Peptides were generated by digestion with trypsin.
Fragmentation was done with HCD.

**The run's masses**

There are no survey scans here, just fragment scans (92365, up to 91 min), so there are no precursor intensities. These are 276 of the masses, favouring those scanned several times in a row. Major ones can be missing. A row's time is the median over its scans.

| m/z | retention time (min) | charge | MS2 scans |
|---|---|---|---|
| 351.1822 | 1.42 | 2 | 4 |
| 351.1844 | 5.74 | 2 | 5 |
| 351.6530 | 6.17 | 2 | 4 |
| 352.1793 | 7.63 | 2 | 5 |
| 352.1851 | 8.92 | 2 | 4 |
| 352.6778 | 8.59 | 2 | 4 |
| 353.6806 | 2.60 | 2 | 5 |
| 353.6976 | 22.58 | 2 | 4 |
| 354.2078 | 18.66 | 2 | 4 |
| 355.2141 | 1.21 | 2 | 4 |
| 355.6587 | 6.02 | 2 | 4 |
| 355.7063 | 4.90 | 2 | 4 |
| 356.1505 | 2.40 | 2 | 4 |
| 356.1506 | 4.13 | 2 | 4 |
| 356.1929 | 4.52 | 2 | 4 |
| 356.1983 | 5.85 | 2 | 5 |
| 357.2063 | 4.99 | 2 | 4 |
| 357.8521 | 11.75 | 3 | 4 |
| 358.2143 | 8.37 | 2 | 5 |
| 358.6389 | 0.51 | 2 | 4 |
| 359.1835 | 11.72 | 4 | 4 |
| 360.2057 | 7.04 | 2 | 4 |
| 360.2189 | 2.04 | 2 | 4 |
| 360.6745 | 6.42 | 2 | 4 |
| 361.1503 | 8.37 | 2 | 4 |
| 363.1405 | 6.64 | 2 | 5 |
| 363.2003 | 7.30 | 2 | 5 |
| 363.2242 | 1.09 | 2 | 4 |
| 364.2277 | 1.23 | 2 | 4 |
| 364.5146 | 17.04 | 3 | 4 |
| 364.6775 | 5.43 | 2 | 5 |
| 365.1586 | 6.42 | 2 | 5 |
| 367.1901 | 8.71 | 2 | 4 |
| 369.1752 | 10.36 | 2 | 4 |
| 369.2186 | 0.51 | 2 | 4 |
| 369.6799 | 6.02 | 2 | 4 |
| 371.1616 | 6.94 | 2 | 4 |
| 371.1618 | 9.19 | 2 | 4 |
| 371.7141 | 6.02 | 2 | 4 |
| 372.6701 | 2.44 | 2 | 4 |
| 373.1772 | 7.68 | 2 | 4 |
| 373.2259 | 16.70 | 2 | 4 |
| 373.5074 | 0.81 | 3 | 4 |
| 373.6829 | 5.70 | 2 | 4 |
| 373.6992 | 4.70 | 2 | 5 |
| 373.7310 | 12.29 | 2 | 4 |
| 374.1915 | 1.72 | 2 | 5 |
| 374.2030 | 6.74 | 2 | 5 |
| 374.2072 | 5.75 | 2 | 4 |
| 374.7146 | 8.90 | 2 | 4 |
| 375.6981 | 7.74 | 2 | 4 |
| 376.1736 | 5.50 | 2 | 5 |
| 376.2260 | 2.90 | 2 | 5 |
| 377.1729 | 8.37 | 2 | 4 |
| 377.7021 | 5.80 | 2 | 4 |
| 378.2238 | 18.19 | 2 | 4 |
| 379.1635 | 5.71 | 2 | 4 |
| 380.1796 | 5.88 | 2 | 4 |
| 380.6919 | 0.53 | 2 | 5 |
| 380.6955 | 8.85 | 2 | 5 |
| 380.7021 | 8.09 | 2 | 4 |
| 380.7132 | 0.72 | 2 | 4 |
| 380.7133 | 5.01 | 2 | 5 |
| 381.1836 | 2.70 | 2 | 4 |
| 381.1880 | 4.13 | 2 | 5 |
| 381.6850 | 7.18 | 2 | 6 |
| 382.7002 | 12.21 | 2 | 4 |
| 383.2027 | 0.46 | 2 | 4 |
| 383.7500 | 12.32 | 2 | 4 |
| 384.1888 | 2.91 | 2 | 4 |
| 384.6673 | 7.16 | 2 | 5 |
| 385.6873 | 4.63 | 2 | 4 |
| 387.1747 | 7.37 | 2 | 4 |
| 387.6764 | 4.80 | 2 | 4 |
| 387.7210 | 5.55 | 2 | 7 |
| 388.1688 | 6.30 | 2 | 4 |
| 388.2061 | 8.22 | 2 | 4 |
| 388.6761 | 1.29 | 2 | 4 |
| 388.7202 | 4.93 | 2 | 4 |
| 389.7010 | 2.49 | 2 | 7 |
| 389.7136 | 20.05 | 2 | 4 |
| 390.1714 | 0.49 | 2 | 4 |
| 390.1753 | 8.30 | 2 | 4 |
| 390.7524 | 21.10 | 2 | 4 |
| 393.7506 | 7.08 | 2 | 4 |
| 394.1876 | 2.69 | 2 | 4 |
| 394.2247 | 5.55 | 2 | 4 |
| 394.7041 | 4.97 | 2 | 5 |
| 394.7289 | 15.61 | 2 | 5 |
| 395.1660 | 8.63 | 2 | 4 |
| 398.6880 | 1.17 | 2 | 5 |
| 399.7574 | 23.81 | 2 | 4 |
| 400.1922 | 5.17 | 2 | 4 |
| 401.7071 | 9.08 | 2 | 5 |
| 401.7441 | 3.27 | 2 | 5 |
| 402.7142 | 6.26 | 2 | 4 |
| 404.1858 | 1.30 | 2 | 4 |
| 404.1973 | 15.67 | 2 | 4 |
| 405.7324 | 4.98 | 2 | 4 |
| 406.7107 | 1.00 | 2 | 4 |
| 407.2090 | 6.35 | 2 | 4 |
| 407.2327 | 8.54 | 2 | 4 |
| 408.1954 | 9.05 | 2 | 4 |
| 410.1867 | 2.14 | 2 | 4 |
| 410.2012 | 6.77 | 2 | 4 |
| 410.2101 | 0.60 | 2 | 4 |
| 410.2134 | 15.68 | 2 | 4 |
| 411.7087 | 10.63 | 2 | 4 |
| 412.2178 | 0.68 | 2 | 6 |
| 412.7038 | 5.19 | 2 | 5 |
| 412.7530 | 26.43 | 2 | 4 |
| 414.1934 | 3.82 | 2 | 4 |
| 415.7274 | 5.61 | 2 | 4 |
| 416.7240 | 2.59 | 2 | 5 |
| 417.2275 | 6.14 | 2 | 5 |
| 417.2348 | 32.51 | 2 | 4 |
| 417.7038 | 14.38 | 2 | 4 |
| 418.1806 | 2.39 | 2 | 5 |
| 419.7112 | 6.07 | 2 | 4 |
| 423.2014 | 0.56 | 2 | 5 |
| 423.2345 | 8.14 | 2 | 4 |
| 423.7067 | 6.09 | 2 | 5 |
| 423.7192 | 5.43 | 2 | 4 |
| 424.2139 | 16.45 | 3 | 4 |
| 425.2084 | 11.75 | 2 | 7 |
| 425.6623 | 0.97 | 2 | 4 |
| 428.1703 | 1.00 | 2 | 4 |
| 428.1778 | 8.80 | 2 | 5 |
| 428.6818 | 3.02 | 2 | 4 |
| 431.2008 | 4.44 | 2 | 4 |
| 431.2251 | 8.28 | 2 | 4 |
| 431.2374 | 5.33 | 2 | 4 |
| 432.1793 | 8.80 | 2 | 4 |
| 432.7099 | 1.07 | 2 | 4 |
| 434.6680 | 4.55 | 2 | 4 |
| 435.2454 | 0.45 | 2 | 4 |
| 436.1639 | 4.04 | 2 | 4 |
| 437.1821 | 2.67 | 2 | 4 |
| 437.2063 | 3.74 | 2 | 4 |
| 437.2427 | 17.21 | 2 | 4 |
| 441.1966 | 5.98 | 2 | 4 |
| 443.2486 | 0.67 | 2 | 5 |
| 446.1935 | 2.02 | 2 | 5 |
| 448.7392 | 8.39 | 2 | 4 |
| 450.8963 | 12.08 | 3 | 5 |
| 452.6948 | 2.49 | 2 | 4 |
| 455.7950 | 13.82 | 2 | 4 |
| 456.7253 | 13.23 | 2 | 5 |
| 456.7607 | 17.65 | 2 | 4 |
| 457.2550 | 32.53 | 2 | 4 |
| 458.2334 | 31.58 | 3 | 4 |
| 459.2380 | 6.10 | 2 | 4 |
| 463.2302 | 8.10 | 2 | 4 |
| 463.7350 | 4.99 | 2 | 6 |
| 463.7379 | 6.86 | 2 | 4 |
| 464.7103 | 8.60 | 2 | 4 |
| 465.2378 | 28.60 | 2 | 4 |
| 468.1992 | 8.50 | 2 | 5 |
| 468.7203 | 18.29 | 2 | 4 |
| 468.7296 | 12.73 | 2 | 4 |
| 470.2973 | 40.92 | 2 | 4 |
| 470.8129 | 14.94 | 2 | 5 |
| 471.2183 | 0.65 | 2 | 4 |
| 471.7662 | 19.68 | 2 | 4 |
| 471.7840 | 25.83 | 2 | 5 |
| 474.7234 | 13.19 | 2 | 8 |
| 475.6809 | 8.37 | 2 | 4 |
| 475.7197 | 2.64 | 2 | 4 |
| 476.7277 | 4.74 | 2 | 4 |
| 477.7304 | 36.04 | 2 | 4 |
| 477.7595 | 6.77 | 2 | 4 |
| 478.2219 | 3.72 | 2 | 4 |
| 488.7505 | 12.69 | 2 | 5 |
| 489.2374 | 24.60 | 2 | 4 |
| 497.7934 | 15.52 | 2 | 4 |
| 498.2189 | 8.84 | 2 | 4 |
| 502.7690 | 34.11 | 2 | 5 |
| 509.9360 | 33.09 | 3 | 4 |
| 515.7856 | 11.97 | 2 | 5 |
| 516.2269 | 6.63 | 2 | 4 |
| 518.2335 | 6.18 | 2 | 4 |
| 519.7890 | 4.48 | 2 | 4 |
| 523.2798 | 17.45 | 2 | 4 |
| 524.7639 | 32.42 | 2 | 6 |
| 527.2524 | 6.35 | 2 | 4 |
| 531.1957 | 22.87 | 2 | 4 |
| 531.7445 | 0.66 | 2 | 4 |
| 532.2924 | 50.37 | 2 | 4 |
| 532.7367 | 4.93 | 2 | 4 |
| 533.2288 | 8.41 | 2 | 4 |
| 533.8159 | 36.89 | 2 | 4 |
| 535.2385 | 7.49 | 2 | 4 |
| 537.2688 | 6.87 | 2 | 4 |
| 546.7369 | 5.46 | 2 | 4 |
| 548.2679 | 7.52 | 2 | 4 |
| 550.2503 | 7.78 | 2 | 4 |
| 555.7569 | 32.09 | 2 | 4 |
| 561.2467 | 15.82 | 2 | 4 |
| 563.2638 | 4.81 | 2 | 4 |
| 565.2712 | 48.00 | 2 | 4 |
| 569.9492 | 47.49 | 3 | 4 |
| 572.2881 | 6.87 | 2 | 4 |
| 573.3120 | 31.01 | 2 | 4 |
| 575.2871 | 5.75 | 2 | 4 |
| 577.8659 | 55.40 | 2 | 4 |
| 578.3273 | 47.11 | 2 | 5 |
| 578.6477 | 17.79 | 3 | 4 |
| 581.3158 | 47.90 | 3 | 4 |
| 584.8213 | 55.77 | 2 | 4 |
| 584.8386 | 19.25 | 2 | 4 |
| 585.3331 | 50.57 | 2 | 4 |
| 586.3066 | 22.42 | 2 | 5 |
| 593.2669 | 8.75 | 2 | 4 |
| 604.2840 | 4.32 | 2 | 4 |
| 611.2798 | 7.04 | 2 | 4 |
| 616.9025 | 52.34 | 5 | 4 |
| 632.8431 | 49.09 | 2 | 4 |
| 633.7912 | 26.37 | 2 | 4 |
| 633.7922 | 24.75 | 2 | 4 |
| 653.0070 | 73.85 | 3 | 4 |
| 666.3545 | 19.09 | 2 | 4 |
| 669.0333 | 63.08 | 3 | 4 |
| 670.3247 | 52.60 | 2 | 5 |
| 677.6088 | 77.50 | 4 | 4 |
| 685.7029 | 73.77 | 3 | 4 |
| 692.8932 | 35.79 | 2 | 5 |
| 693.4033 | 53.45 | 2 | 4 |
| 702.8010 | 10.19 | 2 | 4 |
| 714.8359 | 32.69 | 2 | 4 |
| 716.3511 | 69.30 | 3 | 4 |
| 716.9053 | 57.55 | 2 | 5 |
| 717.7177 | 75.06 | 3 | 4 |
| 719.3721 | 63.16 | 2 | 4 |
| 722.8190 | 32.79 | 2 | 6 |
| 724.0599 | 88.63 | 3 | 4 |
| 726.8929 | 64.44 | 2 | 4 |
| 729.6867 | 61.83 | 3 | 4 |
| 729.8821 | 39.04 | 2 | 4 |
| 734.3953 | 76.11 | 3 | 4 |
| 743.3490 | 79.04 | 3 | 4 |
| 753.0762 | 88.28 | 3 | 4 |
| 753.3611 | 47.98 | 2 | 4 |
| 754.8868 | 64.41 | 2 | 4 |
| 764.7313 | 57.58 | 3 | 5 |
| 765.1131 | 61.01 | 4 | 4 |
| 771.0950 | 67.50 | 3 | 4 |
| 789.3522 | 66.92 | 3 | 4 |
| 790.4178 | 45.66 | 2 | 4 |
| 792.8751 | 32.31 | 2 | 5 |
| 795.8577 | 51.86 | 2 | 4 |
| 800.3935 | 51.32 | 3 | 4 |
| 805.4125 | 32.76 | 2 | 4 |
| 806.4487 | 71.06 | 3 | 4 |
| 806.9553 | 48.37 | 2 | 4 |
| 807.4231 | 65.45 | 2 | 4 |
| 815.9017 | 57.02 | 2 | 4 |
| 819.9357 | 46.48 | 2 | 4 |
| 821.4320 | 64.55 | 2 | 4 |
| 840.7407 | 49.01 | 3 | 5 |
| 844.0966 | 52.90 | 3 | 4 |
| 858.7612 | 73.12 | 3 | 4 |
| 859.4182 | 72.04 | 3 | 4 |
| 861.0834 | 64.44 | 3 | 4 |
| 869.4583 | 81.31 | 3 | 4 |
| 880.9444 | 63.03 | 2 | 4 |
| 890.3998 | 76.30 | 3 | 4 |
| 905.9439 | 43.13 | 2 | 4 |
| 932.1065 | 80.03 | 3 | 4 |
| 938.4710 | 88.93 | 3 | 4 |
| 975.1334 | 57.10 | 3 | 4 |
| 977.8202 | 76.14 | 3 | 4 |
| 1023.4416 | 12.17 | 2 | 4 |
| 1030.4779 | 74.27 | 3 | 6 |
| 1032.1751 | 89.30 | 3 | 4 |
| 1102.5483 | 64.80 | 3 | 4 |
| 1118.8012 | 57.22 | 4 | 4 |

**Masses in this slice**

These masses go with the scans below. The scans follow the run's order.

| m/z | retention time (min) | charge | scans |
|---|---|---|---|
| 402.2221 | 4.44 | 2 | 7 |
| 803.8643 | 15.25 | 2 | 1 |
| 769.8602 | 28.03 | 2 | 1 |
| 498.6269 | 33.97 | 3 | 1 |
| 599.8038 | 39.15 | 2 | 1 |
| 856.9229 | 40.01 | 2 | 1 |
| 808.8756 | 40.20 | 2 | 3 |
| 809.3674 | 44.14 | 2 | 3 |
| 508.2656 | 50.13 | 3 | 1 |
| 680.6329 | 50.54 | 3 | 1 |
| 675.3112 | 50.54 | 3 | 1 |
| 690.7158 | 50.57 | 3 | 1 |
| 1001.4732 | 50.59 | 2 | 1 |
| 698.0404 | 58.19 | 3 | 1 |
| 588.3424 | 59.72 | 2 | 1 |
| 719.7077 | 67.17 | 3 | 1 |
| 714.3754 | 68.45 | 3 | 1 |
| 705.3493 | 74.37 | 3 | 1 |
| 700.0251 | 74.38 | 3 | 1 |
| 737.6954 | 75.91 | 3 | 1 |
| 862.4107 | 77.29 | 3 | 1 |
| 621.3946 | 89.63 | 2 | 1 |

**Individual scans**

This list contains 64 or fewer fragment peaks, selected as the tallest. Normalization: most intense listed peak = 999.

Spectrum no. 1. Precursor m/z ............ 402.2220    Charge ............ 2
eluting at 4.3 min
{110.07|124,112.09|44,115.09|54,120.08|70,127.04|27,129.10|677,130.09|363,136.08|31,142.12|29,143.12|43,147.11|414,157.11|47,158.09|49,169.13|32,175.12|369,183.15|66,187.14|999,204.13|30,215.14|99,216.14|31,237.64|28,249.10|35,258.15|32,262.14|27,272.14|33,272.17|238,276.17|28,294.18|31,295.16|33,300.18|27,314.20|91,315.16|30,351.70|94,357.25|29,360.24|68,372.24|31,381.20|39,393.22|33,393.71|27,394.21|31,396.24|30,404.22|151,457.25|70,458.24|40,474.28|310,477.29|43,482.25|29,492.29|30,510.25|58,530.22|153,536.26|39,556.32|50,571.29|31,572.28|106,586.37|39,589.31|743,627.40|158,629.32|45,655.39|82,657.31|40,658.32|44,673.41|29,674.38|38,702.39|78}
Peak assignments:
a2 187.14
y5 589.31
y1 175.12
y4 474.28
y5-NH3 572.28
b2 215.14
y6 2+ 351.70
y6 702.39
y4-NH3 457.25
y3 360.24
y1-NH3 158.09
y1-H2O 157.11
b6 629.32
Imm-R-NH3 112.09
y5 2+ 295.16
parent-H2O 2+ 393.22
y5-H2O 571.29
b6 2+ 315.16
y4 2+ 237.64
parent-NH3 2+ 393.71
Proposed peptides:
- TLDNGKR: 0.95

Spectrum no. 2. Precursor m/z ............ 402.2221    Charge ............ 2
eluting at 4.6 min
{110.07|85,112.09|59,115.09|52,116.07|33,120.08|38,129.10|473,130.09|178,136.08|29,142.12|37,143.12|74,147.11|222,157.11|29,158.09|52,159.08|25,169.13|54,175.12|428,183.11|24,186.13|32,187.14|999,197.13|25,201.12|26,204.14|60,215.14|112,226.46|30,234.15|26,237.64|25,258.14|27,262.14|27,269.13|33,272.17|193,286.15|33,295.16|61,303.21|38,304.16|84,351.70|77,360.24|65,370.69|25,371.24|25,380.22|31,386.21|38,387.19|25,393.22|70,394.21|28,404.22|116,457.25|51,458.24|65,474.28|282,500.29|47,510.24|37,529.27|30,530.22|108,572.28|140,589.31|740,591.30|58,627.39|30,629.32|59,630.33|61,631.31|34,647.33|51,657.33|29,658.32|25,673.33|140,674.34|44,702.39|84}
Same precursor as scan 1 and at about the same time. Recurring here: scan 1's y1, y3, y4, y4 2+, y5, y5 2+, y6 and y6 2+.
Peak assignments:
a2 187.14
y5 589.31
y1 175.12
y4 474.28
y5-NH3 572.28
b2 215.14
y6 702.39
y6 2+ 351.70
parent-H2O 2+ 393.22
y3 360.24
y5 2+ 295.16
b6 629.32
Imm-R-NH3 112.09
y1-NH3 158.09
y4-NH3 457.25
y2 303.21
y5-H2O 2+ 286.15
internal GK 186.13
y1-H2O 157.11
b2-H2O 197.13
y4 2+ 237.64
Proposed peptides:
- TLDNGKR: 0.98

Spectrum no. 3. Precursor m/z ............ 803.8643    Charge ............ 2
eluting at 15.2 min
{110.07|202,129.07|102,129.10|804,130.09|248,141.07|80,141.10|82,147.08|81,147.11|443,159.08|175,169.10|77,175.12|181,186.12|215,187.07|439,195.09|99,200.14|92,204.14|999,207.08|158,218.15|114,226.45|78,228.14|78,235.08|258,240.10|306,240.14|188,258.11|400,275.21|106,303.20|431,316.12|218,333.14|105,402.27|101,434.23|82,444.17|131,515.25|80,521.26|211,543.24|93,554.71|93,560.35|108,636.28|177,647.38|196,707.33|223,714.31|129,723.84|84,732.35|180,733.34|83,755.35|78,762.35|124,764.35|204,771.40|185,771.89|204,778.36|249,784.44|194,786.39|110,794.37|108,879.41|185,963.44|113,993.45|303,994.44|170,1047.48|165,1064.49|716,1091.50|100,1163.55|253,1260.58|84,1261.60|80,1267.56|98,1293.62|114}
Peak assignments:
y1-H2O 129.10
y11 1064.49
y1 147.11
b2 187.07
internal AAD 258.11
y10 993.45
y12 1163.55
y8 778.36
y1-NH3 130.09
y7 707.33
b3 316.12
y5 521.26
y9 879.41
y6 636.28
a2 159.08
b4 444.17
y2 218.15
b5 543.24
y2-H2O 200.14
y4 434.23
Proposed peptides:
- GEEQVANTAADSSEAK: 0.99

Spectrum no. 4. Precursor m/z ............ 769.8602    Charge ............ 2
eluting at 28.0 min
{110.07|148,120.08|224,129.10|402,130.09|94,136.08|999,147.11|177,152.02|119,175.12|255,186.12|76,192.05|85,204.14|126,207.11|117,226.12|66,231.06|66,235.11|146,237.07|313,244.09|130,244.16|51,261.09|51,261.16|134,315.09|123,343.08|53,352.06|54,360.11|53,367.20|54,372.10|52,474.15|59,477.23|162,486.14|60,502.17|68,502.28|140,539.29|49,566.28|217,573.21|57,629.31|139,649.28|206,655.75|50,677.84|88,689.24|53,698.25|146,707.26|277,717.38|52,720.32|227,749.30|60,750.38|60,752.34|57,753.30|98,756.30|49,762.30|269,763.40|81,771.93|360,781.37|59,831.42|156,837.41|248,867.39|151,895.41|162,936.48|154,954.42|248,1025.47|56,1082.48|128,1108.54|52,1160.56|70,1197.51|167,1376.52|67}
Peak assignments:
y1 175.12
y9 837.41
y10 936.48
y8 750.38
b2 261.09
Proposed peptides:
- MENDLVSSSSGSVAR: 0.90

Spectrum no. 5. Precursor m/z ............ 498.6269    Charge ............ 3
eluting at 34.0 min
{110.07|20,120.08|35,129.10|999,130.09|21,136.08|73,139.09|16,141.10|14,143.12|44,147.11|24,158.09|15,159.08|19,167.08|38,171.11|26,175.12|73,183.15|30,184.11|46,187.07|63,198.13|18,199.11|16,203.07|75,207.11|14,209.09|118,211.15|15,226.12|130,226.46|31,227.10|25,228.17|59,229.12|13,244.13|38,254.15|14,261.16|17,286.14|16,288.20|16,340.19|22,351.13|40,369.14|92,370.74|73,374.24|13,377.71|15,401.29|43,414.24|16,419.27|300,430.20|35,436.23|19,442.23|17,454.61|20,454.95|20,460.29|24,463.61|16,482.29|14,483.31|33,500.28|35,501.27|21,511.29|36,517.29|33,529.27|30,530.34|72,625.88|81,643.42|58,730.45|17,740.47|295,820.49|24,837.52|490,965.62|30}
Peak assignments:
y7 837.52
y7 2+ 419.27
y6 740.47
b2-H2O 226.12
y11 2+ 625.88
y6 2+ 370.74
y1 175.12
y4 530.34
internal GE 187.07
internal VK 228.17
y5 643.42
y3 401.29
b2 244.13
b4 430.20
y8 2+ 483.31
y8 965.62
internal PL-CO 183.15
b5 529.27
b2-NH3 227.10
y7-NH3 820.49
y12 3+ 460.29
a5 501.27
internal GE-CO 159.08
internal GEV 286.14
y2 288.20
internal KGEV 414.24
b7 2+ 377.71
y1-NH3 158.09
internal PL 211.15
internal EV 229.12
Proposed peptides:
- DKGEVKPPLELIR: 0.98

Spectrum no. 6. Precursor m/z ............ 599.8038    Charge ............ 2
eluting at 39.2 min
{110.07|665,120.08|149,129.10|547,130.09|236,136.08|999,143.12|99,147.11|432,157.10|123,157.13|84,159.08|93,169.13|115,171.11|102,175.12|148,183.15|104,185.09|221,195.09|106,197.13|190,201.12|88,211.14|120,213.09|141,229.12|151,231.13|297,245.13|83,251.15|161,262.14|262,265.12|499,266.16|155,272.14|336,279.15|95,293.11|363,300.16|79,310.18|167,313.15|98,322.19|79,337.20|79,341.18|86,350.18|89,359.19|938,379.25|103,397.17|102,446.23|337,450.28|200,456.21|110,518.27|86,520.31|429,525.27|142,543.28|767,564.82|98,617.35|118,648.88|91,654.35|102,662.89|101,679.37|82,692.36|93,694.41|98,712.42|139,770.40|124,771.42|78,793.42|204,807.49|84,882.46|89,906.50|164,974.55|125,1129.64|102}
Peak assignments:
Imm-Y 136.08
y1-H2O 129.10
a2 265.12
y1 147.11
y4 520.31
b2 293.11
y1-NH3 130.09
y7 793.42
y2 310.18
y8 906.50
y6 692.36
y9 2+ 518.27
Proposed peptides:
- YEITGDPLYK: 0.75
- YEITGDPIYK: 0.20
Mass alone cannot separate the I and L versions.

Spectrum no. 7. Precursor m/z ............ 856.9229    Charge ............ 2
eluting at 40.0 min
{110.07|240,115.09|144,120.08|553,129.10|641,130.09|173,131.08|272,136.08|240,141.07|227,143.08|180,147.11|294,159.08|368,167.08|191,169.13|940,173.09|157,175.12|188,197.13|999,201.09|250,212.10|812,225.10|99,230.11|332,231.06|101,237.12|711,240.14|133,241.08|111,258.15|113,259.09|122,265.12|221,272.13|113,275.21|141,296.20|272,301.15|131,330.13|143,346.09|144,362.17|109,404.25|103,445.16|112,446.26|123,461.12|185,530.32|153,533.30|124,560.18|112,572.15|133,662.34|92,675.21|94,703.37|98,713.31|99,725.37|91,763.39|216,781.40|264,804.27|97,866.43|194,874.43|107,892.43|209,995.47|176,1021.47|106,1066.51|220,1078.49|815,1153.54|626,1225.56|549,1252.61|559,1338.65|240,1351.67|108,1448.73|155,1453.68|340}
Peak assignments:
a2 237.12
y1-H2O 129.10
y10 1153.54
y11 1252.61
y1 147.11
internal PVV 296.20
Imm-Y 136.08
b2 265.12
y9 1066.51
y7 866.43
y8 995.47
y1-NH3 130.09
y13 1448.73
y4 446.26
y2-H2O 258.15
b3 362.17
y12 1351.67
Proposed peptides:
- TYPVVSAEYQEAVEK: 0.99

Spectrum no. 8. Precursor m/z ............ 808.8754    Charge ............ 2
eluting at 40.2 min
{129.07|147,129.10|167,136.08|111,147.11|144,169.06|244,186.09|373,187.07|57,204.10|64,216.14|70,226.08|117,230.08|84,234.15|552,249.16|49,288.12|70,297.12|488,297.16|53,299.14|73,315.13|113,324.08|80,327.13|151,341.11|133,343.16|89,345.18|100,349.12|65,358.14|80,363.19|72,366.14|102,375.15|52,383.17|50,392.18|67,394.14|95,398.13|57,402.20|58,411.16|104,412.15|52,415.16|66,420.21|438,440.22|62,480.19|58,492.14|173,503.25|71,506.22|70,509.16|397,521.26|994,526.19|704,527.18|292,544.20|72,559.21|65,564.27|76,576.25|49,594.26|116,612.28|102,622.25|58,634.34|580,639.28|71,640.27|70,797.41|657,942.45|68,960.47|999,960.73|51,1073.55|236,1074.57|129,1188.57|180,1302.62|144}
Peak assignments:
y8 960.47
y5 521.26
b5-H2O 526.19
y7 797.41
y6 634.34
y2 234.15
b3-H2O 297.12
y4 420.21
internal GQ 186.09
b2-H2O 169.06
y9 1073.55
y10 1188.57
y1-H2O 129.10
internal YY 327.13
y1 147.11
y11 1302.62
b3 315.13
Imm-Y 136.08
b4-H2O 411.16
y3-H2O 345.18
internal NDI 343.16
internal ND 230.08
internal YY-CO 299.14
y3 363.19
b5 544.20
y5-H2O 503.25
b6-H2O 639.28
internal TGE 288.12
internal NDIY 506.22
y2-H2O 216.14
b6-NH3 640.27
internal DIY 392.18
internal IYY 440.22
y4-H2O 402.20
b2 187.07
b4-NH3 412.15
internal TGES 375.15
Proposed peptides:
- EGQNDIYYITGESK: 0.99

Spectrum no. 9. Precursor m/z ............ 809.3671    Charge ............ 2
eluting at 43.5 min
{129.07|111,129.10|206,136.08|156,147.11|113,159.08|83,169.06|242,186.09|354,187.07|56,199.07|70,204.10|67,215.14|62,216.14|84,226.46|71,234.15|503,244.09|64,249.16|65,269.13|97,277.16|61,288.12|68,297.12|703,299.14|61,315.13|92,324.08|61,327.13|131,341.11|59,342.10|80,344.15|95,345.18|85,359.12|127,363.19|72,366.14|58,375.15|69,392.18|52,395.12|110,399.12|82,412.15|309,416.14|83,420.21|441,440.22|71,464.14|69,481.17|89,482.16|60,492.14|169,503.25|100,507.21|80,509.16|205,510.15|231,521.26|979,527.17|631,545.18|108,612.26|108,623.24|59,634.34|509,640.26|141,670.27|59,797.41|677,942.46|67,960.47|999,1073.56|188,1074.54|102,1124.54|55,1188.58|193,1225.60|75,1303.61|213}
Relative to scan 8, the neutral mass is about 0.98 Da heavier. Shared peaks include scan 8's y3, y4, y5, y6, y7, y8, y9 and y10. Shifted by that mass: scan 8's b5 to 545.18, y11 to 1303.61.
Peak assignments:
y8 960.47
y5 521.26
b3-H2O 297.12
y7 797.41
b5-H2O 527.17
y6 634.34
y2 234.15
y4 420.21
internal GQ 186.09
b4-H2O 412.15
b2-H2O 169.06
y11 1303.61
y1-H2O 129.10
y10 1188.58
y9 1073.56
Imm-Y 136.08
b6-H2O 640.26
internal YY 327.13
internal QN(deam)D 359.12
y1 147.11
b5 545.18
y5-H2O 503.25
internal N(deam)DI 344.15
b3 315.13
y3-H2O 345.18
y2-H2O 216.14
internal GQN(deam)D 416.14
a2 159.08
internal N(deam)DIY 507.21
y3 363.19
internal IYY 440.22
internal TGES 375.15
internal TGE 288.12
y8-H2O 942.46
internal IY-CO 249.16
internal QN(deam) 244.09
internal IT 215.14
internal IY 277.16
internal YY-CO 299.14
b2 187.07
internal DIY 392.18
Proposed peptides:
- EGQN(deam)DIYYITGESK: 0.99

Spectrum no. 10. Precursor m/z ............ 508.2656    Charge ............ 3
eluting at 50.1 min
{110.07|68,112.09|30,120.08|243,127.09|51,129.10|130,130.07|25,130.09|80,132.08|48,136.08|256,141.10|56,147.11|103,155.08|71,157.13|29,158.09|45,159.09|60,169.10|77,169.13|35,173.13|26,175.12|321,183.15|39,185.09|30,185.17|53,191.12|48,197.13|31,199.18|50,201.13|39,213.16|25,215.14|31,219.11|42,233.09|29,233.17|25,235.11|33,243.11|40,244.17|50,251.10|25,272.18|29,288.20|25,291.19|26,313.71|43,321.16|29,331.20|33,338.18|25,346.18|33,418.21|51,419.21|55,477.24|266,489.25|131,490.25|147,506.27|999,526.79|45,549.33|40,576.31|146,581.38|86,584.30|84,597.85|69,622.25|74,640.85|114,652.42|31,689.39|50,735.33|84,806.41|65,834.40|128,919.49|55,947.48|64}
Peak assignments:
y1 175.12
y5 477.24
y6 576.31
b7 834.40
y12 2+ 640.85
b6 735.33
y11 2+ 584.30
b5 622.25
a7 806.41
b8 947.48
a8 919.49
y7 689.39
y1-NH3 158.09
y10 2+ 526.79
b2 243.11
Imm-R-NH3 112.09
b3-H2O 338.18
Proposed peptides:
- NQIDEIVLVGGSTR with a sodium ion in place of a proton (+21.982 Da) (unlocalised): 0.90

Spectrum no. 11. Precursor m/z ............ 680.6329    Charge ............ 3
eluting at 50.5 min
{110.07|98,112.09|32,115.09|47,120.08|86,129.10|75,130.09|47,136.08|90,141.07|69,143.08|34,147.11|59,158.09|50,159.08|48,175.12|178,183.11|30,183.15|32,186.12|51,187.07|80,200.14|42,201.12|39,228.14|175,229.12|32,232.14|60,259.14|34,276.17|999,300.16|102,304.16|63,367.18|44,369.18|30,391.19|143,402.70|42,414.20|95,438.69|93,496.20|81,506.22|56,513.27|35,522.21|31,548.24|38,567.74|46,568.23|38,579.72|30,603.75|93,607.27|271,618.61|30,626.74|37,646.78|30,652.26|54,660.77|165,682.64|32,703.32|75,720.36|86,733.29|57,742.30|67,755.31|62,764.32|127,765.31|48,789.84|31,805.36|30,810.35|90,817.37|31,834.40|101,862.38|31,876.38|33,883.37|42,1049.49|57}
Peak assignments:
y2 276.17
y5 607.27
y1 175.12
internal LN 228.14
y3 391.19
y13 2+ 764.32
b3 300.16
y7 834.40
b4 414.20
y6 720.36
b2 187.07
y6-NH3 703.32
y13-H2O 2+ 755.31
y9 1049.49
y4 506.22
y1-NH3 158.09
a2 159.08
internal LN-CO 200.14
internal DL-CO 201.12
b5 513.27
y2-NH3 259.14
b8 876.38
internal DL 229.12
Imm-R-NH3 112.09
y7-NH3 817.37
y16 3+ 618.61
Proposed peptides:
- ADLNVPLDDSQNITDDTR with a calcium ion in place of two protons (+37.947 Da) (unlocalised): 0.90

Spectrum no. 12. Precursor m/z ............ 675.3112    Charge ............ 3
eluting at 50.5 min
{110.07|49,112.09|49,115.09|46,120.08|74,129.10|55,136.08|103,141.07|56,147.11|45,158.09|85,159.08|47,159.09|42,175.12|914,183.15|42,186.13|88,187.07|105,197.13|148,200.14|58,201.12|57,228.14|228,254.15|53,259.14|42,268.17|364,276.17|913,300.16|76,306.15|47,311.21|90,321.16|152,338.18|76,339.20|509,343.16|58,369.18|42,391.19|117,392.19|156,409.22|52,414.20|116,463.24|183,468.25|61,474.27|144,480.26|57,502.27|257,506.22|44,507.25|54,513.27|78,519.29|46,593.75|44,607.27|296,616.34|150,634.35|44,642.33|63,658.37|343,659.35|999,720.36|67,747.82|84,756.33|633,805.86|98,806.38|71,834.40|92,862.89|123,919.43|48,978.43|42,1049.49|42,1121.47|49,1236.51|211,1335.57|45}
Relative to scan 11, the neutral mass is about 15.97 Da lighter. Recurring here: that scan's y1, y2, y3, y4, y5, y6, y7 and y9. Shifted by that mass, divided by the ion's charge: that scan's y13 2+ to 756.33.
Peak assignments:
y1 175.12
y2 276.17
y13 2+ 756.33
y5 607.27
internal LN 228.14
internal VP 197.13
y15 2+ 862.89
y3 391.19
b4 414.20
b2 187.07
y14 2+ 805.86
y7 834.40
y1-NH3 158.09
y13-NH3 2+ 747.82
b5 513.27
b3 300.16
y6 720.36
internal LN-CO 200.14
internal DLN 343.16
Imm-R-NH3 112.09
y16 2+ 919.43
a2 159.08
y10 2+ 593.75
y4 506.22
y2-NH3 259.14
y9 1049.49
Proposed peptides:
- ADLNVPLDDSQNITDDTR with a sodium ion in place of a proton (+21.982 Da); the site is not settled: 0.90

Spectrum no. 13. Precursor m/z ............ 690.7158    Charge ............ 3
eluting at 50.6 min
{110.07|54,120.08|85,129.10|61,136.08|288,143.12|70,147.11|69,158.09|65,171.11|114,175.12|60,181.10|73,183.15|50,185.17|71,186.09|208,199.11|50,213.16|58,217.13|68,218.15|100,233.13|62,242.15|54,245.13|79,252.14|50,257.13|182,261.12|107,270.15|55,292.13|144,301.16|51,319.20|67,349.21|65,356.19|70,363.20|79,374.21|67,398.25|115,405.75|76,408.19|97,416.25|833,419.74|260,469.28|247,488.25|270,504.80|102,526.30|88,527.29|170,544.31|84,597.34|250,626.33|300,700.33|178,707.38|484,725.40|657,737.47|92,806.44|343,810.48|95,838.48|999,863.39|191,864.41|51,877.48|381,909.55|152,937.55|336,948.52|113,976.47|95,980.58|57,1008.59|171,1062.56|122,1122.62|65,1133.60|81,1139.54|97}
Peak assignments:
b8 838.48
y4 416.25
b7 725.40
y6 707.38
y8 877.48
y7 806.44
b9 937.55
b6 626.33
Imm-Y 136.08
internal VYQP 488.25
b8 2+ 419.74
b12 2+ 597.34
b9 2+ 469.28
internal AN 186.09
internal ANA 257.13
b10 1008.59
y5-NH3 527.29
a9 909.55
internal YQ 292.13
y10 1062.56
y4-H2O 398.25
internal VA 171.11
y9 948.52
b10 2+ 504.80
y2 218.15
a8 810.48
y5-H2O 526.30
y5 544.31
y11 1133.60
b7 2+ 363.20
internal PT-H2O 181.10
internal VL-CO 185.17
internal VA-CO 143.12
internal VANA 356.19
y1 147.11
y3 319.20
b11 1122.62
internal AN-CO 158.09
y1-H2O 129.10
internal VL 213.16
internal PTA 270.15
internal AAV 242.15
b3 301.16
internal PT 199.11
internal PTA-H2O 252.14
Proposed peptides:
- SGRPLDVLVANAAVYQPTAK: 0.99

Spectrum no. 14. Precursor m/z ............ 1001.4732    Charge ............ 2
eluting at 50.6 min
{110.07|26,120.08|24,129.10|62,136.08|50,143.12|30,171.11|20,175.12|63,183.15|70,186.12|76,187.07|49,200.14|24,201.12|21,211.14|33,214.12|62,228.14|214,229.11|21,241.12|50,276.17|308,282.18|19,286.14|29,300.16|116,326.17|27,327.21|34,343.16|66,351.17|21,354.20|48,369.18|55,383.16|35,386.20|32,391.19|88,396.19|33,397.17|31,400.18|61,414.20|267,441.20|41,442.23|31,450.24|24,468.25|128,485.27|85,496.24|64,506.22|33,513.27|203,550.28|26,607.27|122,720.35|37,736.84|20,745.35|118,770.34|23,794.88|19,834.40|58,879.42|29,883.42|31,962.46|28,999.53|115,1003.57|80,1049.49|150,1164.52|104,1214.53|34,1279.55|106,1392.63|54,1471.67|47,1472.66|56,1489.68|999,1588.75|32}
Against scan 12, the neutral mass is about 21.98 Da lighter. Recurring here: that scan's y1, y2, y3, y4, y5, y6, y7 and y9. Moved by the same mass, divided by the ion's charge: that scan's y13 2+ to 745.35, y14 2+ to 794.88.
Peak assignments:
y13 1489.68
y2 276.17
b4 414.20
internal LN 228.14
b5 513.27
y9 1049.49
y5 607.27
y13 2+ 745.35
b3 300.16
y11 1279.55
y10 1164.52
y3 391.19
a5 485.27
internal NV-CO 186.12
internal PL-CO 183.15
internal DLN 343.16
b5-NH3 496.24
y1 175.12
internal NV 214.12
y7 834.40
y13-NH3 1472.66
y12 1392.63
b2 187.07
y13-H2O 1471.67
internal PLDD 441.20
y6 720.35
internal PL 211.14
b4-H2O 396.19
y4 506.22
a4 386.20
y14 1588.75
internal DLNV 442.23
y8 962.46
internal PLD 326.17
internal LN-CO 200.14
y13-NH3 2+ 736.84
y14 2+ 794.88
Proposed peptides:
- ADLNVPLDDSQNITDDTR: 0.99

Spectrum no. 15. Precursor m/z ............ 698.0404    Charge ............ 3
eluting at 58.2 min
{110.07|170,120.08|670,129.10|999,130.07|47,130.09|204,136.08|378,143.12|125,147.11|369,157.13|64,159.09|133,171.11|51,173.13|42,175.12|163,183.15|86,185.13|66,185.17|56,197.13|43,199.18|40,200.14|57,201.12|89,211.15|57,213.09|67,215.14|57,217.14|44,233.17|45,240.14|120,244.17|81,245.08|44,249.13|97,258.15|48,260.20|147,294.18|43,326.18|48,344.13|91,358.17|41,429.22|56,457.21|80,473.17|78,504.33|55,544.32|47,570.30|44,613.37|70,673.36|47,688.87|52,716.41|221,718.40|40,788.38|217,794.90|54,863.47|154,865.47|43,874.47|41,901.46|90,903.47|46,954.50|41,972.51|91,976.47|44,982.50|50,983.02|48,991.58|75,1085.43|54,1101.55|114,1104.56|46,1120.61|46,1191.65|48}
Peak assignments:
y1-H2O 129.10
Imm-F 120.08
y1 147.11
y6 716.41
b8 788.38
y1-NH3 130.09
y7 863.47
y2 260.20
b11 1101.55
internal PDM 344.13
b10 972.51
b9 901.46
internal PDMI 457.21
y8 991.58
y4 504.33
b15 2+ 794.90
b13 2+ 688.87
y18 2+ 982.50
b4-H2O 326.18
y10 1191.65
b6 544.32
b7 673.36
y9 1120.61
internal PDMII 570.30
b10-H2O 954.50
Proposed peptides:
- KGGTSIEDLAEKFPDMIIK: 0.99

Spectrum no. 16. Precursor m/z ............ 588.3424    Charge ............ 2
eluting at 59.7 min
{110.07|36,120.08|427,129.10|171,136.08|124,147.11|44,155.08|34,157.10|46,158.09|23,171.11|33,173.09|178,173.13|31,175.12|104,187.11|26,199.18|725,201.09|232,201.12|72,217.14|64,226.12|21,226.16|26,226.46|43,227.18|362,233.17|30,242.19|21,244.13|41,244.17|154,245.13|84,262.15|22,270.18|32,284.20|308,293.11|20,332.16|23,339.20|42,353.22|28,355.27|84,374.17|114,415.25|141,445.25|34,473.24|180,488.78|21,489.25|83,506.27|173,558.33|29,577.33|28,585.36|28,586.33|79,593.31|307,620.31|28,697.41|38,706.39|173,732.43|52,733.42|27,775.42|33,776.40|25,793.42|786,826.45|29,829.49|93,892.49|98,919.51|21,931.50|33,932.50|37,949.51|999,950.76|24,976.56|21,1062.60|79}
Peak assignments:
y9 949.51
y7 793.42
a2 199.18
Imm-F 120.08
b2 227.18
b3 284.20
y5 593.31
y6 706.39
y4 506.27
internal GV-CO 129.10
y1 175.12
y8 892.49
internal PF 245.13
y4-NH3 489.25
y10 1062.60
internal SL 201.12
internal PF-CO 217.14
internal GV 157.10
internal GVS 244.13
y9-H2O isotope 932.50
internal LSPF 445.25
y7-H2O 775.42
y9-H2O 931.50
internal LG 171.11
internal LGV 270.18
internal SL-CO 173.13
internal VS 187.11
y7-NH3 776.40
y1-NH3 158.09
internal SPF 332.16
y2 262.15
internal GVS-H2O 226.12
Proposed peptides:
- LLGVSLSPFSR: 0.99

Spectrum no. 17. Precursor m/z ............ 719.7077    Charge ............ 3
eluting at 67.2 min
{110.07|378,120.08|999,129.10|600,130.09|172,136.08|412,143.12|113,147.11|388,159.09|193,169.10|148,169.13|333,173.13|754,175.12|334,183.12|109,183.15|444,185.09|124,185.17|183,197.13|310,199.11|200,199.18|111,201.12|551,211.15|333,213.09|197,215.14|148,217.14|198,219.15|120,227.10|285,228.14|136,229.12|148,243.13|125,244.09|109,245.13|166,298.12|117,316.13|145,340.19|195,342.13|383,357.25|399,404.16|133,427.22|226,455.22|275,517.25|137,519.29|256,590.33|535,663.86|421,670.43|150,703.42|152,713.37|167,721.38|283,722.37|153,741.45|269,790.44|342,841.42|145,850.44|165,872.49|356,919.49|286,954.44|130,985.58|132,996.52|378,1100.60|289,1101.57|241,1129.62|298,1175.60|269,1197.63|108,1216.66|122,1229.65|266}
Peak assignments:
y6 590.33
y8 790.44
y1 175.12
y11 1129.62
y9 919.49
y5 519.29
a2 217.14
b7 713.37
b2 245.13
y7 703.42
b5 517.25
y12 1216.66
Proposed peptides:
- IMSNAPVPMSPLESLASSAVR: 0.90

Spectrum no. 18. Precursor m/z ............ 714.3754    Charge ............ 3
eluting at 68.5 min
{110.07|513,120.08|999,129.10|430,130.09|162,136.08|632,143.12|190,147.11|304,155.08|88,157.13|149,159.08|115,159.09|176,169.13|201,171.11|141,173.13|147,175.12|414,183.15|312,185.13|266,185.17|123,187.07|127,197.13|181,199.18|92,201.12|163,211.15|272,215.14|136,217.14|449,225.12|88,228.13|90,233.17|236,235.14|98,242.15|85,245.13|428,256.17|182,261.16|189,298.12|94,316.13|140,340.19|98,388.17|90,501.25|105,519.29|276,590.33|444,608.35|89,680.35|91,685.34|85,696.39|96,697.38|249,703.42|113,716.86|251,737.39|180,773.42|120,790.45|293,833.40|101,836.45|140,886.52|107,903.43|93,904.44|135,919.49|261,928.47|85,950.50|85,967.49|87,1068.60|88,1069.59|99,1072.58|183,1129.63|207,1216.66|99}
Peak assignments:
a2 217.14
y6 590.33
b2 245.13
y1 175.12
y8 790.45
y5 519.29
y9 919.49
b7 697.38
y11 1129.63
internal PMS 316.13
y8-NH3 773.42
y7 703.42
b5 501.25
y12 1216.66
internal PMS-H2O 298.12
b7-NH3 680.35
internal MANA 388.17
Proposed peptides:
- IMANAPVPMSPLESLASSAVR: 0.99

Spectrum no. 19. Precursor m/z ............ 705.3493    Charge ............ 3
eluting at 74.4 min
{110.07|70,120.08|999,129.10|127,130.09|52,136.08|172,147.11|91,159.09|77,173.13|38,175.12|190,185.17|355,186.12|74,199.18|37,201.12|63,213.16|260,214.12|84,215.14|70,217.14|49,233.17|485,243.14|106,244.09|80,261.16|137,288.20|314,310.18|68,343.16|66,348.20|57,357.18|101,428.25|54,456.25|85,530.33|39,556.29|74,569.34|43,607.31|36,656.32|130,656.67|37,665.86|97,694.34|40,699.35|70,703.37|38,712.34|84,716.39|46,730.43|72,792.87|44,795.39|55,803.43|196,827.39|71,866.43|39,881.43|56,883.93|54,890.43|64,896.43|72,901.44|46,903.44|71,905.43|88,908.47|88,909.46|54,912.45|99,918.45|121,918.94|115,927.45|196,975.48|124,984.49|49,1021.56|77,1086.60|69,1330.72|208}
Peak assignments:
Imm-F 120.08
a2 233.17
y2 288.20
y17 2+ 927.45
y7 803.43
y1 175.12
b2 261.16
y9 975.48
y8 918.45
y17-NH3 2+ 918.94
internal EL 243.14
y15 2+ 827.39
internal LT 215.14
parent-H2O 3+ 699.35
internal LS 201.12
b3 348.20
y16 2+ 883.93
y6 716.39
y4 530.33
internal LS-CO 173.13
Proposed peptides:
- FLSLTEPSLLGDSGELEIR, carrying a calcium ion in place of two protons (+37.947 Da) at an undetermined site: 0.90

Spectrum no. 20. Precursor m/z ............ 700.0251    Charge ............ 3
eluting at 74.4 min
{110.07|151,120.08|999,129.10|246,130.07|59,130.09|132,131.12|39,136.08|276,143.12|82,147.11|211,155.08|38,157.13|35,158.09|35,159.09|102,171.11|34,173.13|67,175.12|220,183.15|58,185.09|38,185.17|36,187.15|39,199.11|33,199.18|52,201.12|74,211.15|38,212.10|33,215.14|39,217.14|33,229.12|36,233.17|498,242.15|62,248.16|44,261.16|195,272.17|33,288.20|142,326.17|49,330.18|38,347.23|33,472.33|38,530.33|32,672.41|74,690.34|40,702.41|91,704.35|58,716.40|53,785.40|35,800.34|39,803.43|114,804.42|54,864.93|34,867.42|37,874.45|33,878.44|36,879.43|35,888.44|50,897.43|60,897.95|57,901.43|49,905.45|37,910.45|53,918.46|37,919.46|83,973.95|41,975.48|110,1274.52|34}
Relative to scan 19, the neutral mass is about 15.97 Da lighter. Recurring here: scan 19's b2, y1, y2, y4, y6, y7, y8 and y9. Moved by the same mass, divided by the ion's charge: that scan's y17 2+ to 919.46.
Peak assignments:
Imm-F 120.08
a2 233.17
y1 175.12
b2 261.16
y2 288.20
y7 803.43
y9 975.48
y17 2+ 919.46
internal LG-CO 143.12
internal LS 201.12
internal LS-CO 173.13
b8 897.43
y17-H2O 2+ 910.45
y6 716.40
y8-NH3 901.43
internal LT 215.14
internal LT-CO 187.15
internal PS 185.09
b3-H2O 330.18
y8 918.46
b8-H2O 879.43
y1-NH3 158.09
internal LG 171.11
y4 530.33
Proposed peptides:
- FLSLTEPSLLGDSGELEIR, carrying a sodium ion in place of a proton (+21.982 Da) at an undetermined site: 0.90

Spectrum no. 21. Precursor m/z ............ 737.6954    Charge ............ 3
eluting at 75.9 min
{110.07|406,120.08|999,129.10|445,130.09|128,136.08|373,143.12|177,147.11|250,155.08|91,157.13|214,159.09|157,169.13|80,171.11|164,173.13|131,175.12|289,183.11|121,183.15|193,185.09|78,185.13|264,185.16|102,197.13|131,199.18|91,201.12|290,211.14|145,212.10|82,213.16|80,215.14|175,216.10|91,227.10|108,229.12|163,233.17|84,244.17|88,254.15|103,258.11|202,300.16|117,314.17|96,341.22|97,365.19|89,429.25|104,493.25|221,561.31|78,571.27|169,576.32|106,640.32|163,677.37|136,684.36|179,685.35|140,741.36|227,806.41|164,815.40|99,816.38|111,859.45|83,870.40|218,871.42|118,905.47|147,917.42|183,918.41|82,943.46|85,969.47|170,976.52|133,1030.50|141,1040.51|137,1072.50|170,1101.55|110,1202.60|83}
Peak assignments:
Imm-F 120.08
y1-H2O 129.10
y2-NH3 201.12
b2 185.13
y1 147.11
y7 741.36
y5 493.25
y8 870.40
a2 157.13
internal AAD 258.11
b7 684.36
b10 1072.50
y9 969.47
b6 571.27
y8-CH4SO 806.41
y6 640.32
y9-CH4SO 905.47
y10 1040.51
y7-CH4SO 677.37
y1-NH3 130.09
internal ADL 300.16
b8 815.40
b3 314.17
y3 365.19
b9 943.46
Proposed peptides:
- IAEAADLMQEVAVETFGAM(ox)AK: 0.99

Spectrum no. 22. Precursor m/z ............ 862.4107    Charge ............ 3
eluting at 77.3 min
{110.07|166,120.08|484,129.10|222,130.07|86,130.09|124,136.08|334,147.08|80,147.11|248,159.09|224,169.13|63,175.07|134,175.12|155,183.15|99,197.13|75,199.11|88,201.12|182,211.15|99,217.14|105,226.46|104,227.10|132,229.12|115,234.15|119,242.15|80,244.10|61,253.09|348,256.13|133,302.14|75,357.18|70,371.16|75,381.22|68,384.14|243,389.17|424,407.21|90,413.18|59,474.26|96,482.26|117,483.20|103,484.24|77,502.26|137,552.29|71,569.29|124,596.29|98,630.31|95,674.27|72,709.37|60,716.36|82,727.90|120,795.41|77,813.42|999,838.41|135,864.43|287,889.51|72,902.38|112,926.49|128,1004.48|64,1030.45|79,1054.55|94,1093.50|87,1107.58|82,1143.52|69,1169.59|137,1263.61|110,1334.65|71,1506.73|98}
Peak assignments:
y7 813.42
Imm-F 120.08
b4 389.17
y1 147.11
Imm-W 159.09
y1-H2O 129.10
internal DI-CO 201.12
y10 1169.59
b5 502.26
b2 175.07
b3-H2O 256.13
internal PE 227.10
y5 569.29
y1-NH3 130.09
y2 234.15
y4 482.26
internal DI 229.12
internal IP-CO 183.15
internal IP 211.15
a5 474.26
b6 630.31
y7 2+ 407.21
internal PE-CO 199.11
y6 716.36
a2 147.08
internal IQ 242.15
y7-H2O 795.41
b5-H2O 484.24
b4-H2O 371.16
internal SVD 302.14
internal DIQ 357.18
y3 381.22
internal DQ 244.10
internal PEW 413.18
Proposed peptides:
- SSVDIQPEWNM(ox)LDQIPFSTFSK: 0.99

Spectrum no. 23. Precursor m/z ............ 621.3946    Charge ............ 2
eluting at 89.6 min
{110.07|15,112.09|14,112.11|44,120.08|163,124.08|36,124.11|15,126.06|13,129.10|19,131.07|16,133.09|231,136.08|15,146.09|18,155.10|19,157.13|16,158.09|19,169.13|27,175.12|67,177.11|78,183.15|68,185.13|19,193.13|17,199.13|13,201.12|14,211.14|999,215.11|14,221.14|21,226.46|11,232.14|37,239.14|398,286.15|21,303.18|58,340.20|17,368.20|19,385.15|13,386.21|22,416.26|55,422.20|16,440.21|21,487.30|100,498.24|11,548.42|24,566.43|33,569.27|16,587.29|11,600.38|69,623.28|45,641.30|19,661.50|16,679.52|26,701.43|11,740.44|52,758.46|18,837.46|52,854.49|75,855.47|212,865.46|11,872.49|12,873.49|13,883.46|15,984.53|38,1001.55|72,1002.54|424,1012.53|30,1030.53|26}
Peak assignments: none made
Proposed peptides: not identified

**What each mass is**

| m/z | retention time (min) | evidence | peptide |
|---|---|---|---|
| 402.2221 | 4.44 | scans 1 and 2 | TLDNGKR |
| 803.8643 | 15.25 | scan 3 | GEEQVANTAADSSEAK |
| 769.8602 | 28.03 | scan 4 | MENDLVSSSSGSVAR |
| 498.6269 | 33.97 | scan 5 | DKGEVKPPLELIR |
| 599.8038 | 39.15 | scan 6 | YEITGDPLYK (I or L uncertain) |
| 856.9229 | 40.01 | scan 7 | TYPVVSAEYQEAVEK |
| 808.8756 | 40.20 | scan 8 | EGQNDIYYITGESK |
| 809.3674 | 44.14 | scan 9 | EGQN(deam)DIYYITGESK |
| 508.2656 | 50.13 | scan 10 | NQIDEIVLVGGSTR with a sodium ion in place of a proton (+21.982 Da) (unlocalised) |
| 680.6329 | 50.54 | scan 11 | ADLNVPLDDSQNITDDTR with a calcium ion in place of two protons (+37.947 Da) (unlocalised) |
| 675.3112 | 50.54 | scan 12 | ADLNVPLDDSQNITDDTR plus a sodium ion in place of a proton (+21.982 Da), site not determined |
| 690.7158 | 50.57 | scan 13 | SGRPLDVLVANAAVYQPTAK |
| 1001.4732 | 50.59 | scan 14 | ADLNVPLDDSQNITDDTR |
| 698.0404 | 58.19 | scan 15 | KGGTSIEDLAEKFPDMIIK |
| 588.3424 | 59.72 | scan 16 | LLGVSLSPFSR |
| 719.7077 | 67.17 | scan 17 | IMSNAPVPMSPLESLASSAVR |
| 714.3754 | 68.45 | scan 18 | IMANAPVPMSPLESLASSAVR |
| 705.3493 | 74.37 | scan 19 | FLSLTEPSLLGDSGELEIR, carrying a calcium ion in place of two protons (+37.947 Da) at an undetermined site |
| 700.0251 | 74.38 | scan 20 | FLSLTEPSLLGDSGELEIR, carrying a sodium ion in place of a proton (+21.982 Da) at an undetermined site |
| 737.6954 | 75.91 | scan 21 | IAEAADLMQEVAVETFGAM(ox)AK |
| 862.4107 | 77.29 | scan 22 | SSVDIQPEWNM(ox)LDQIPFSTFSK |
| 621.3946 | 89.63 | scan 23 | not assigned |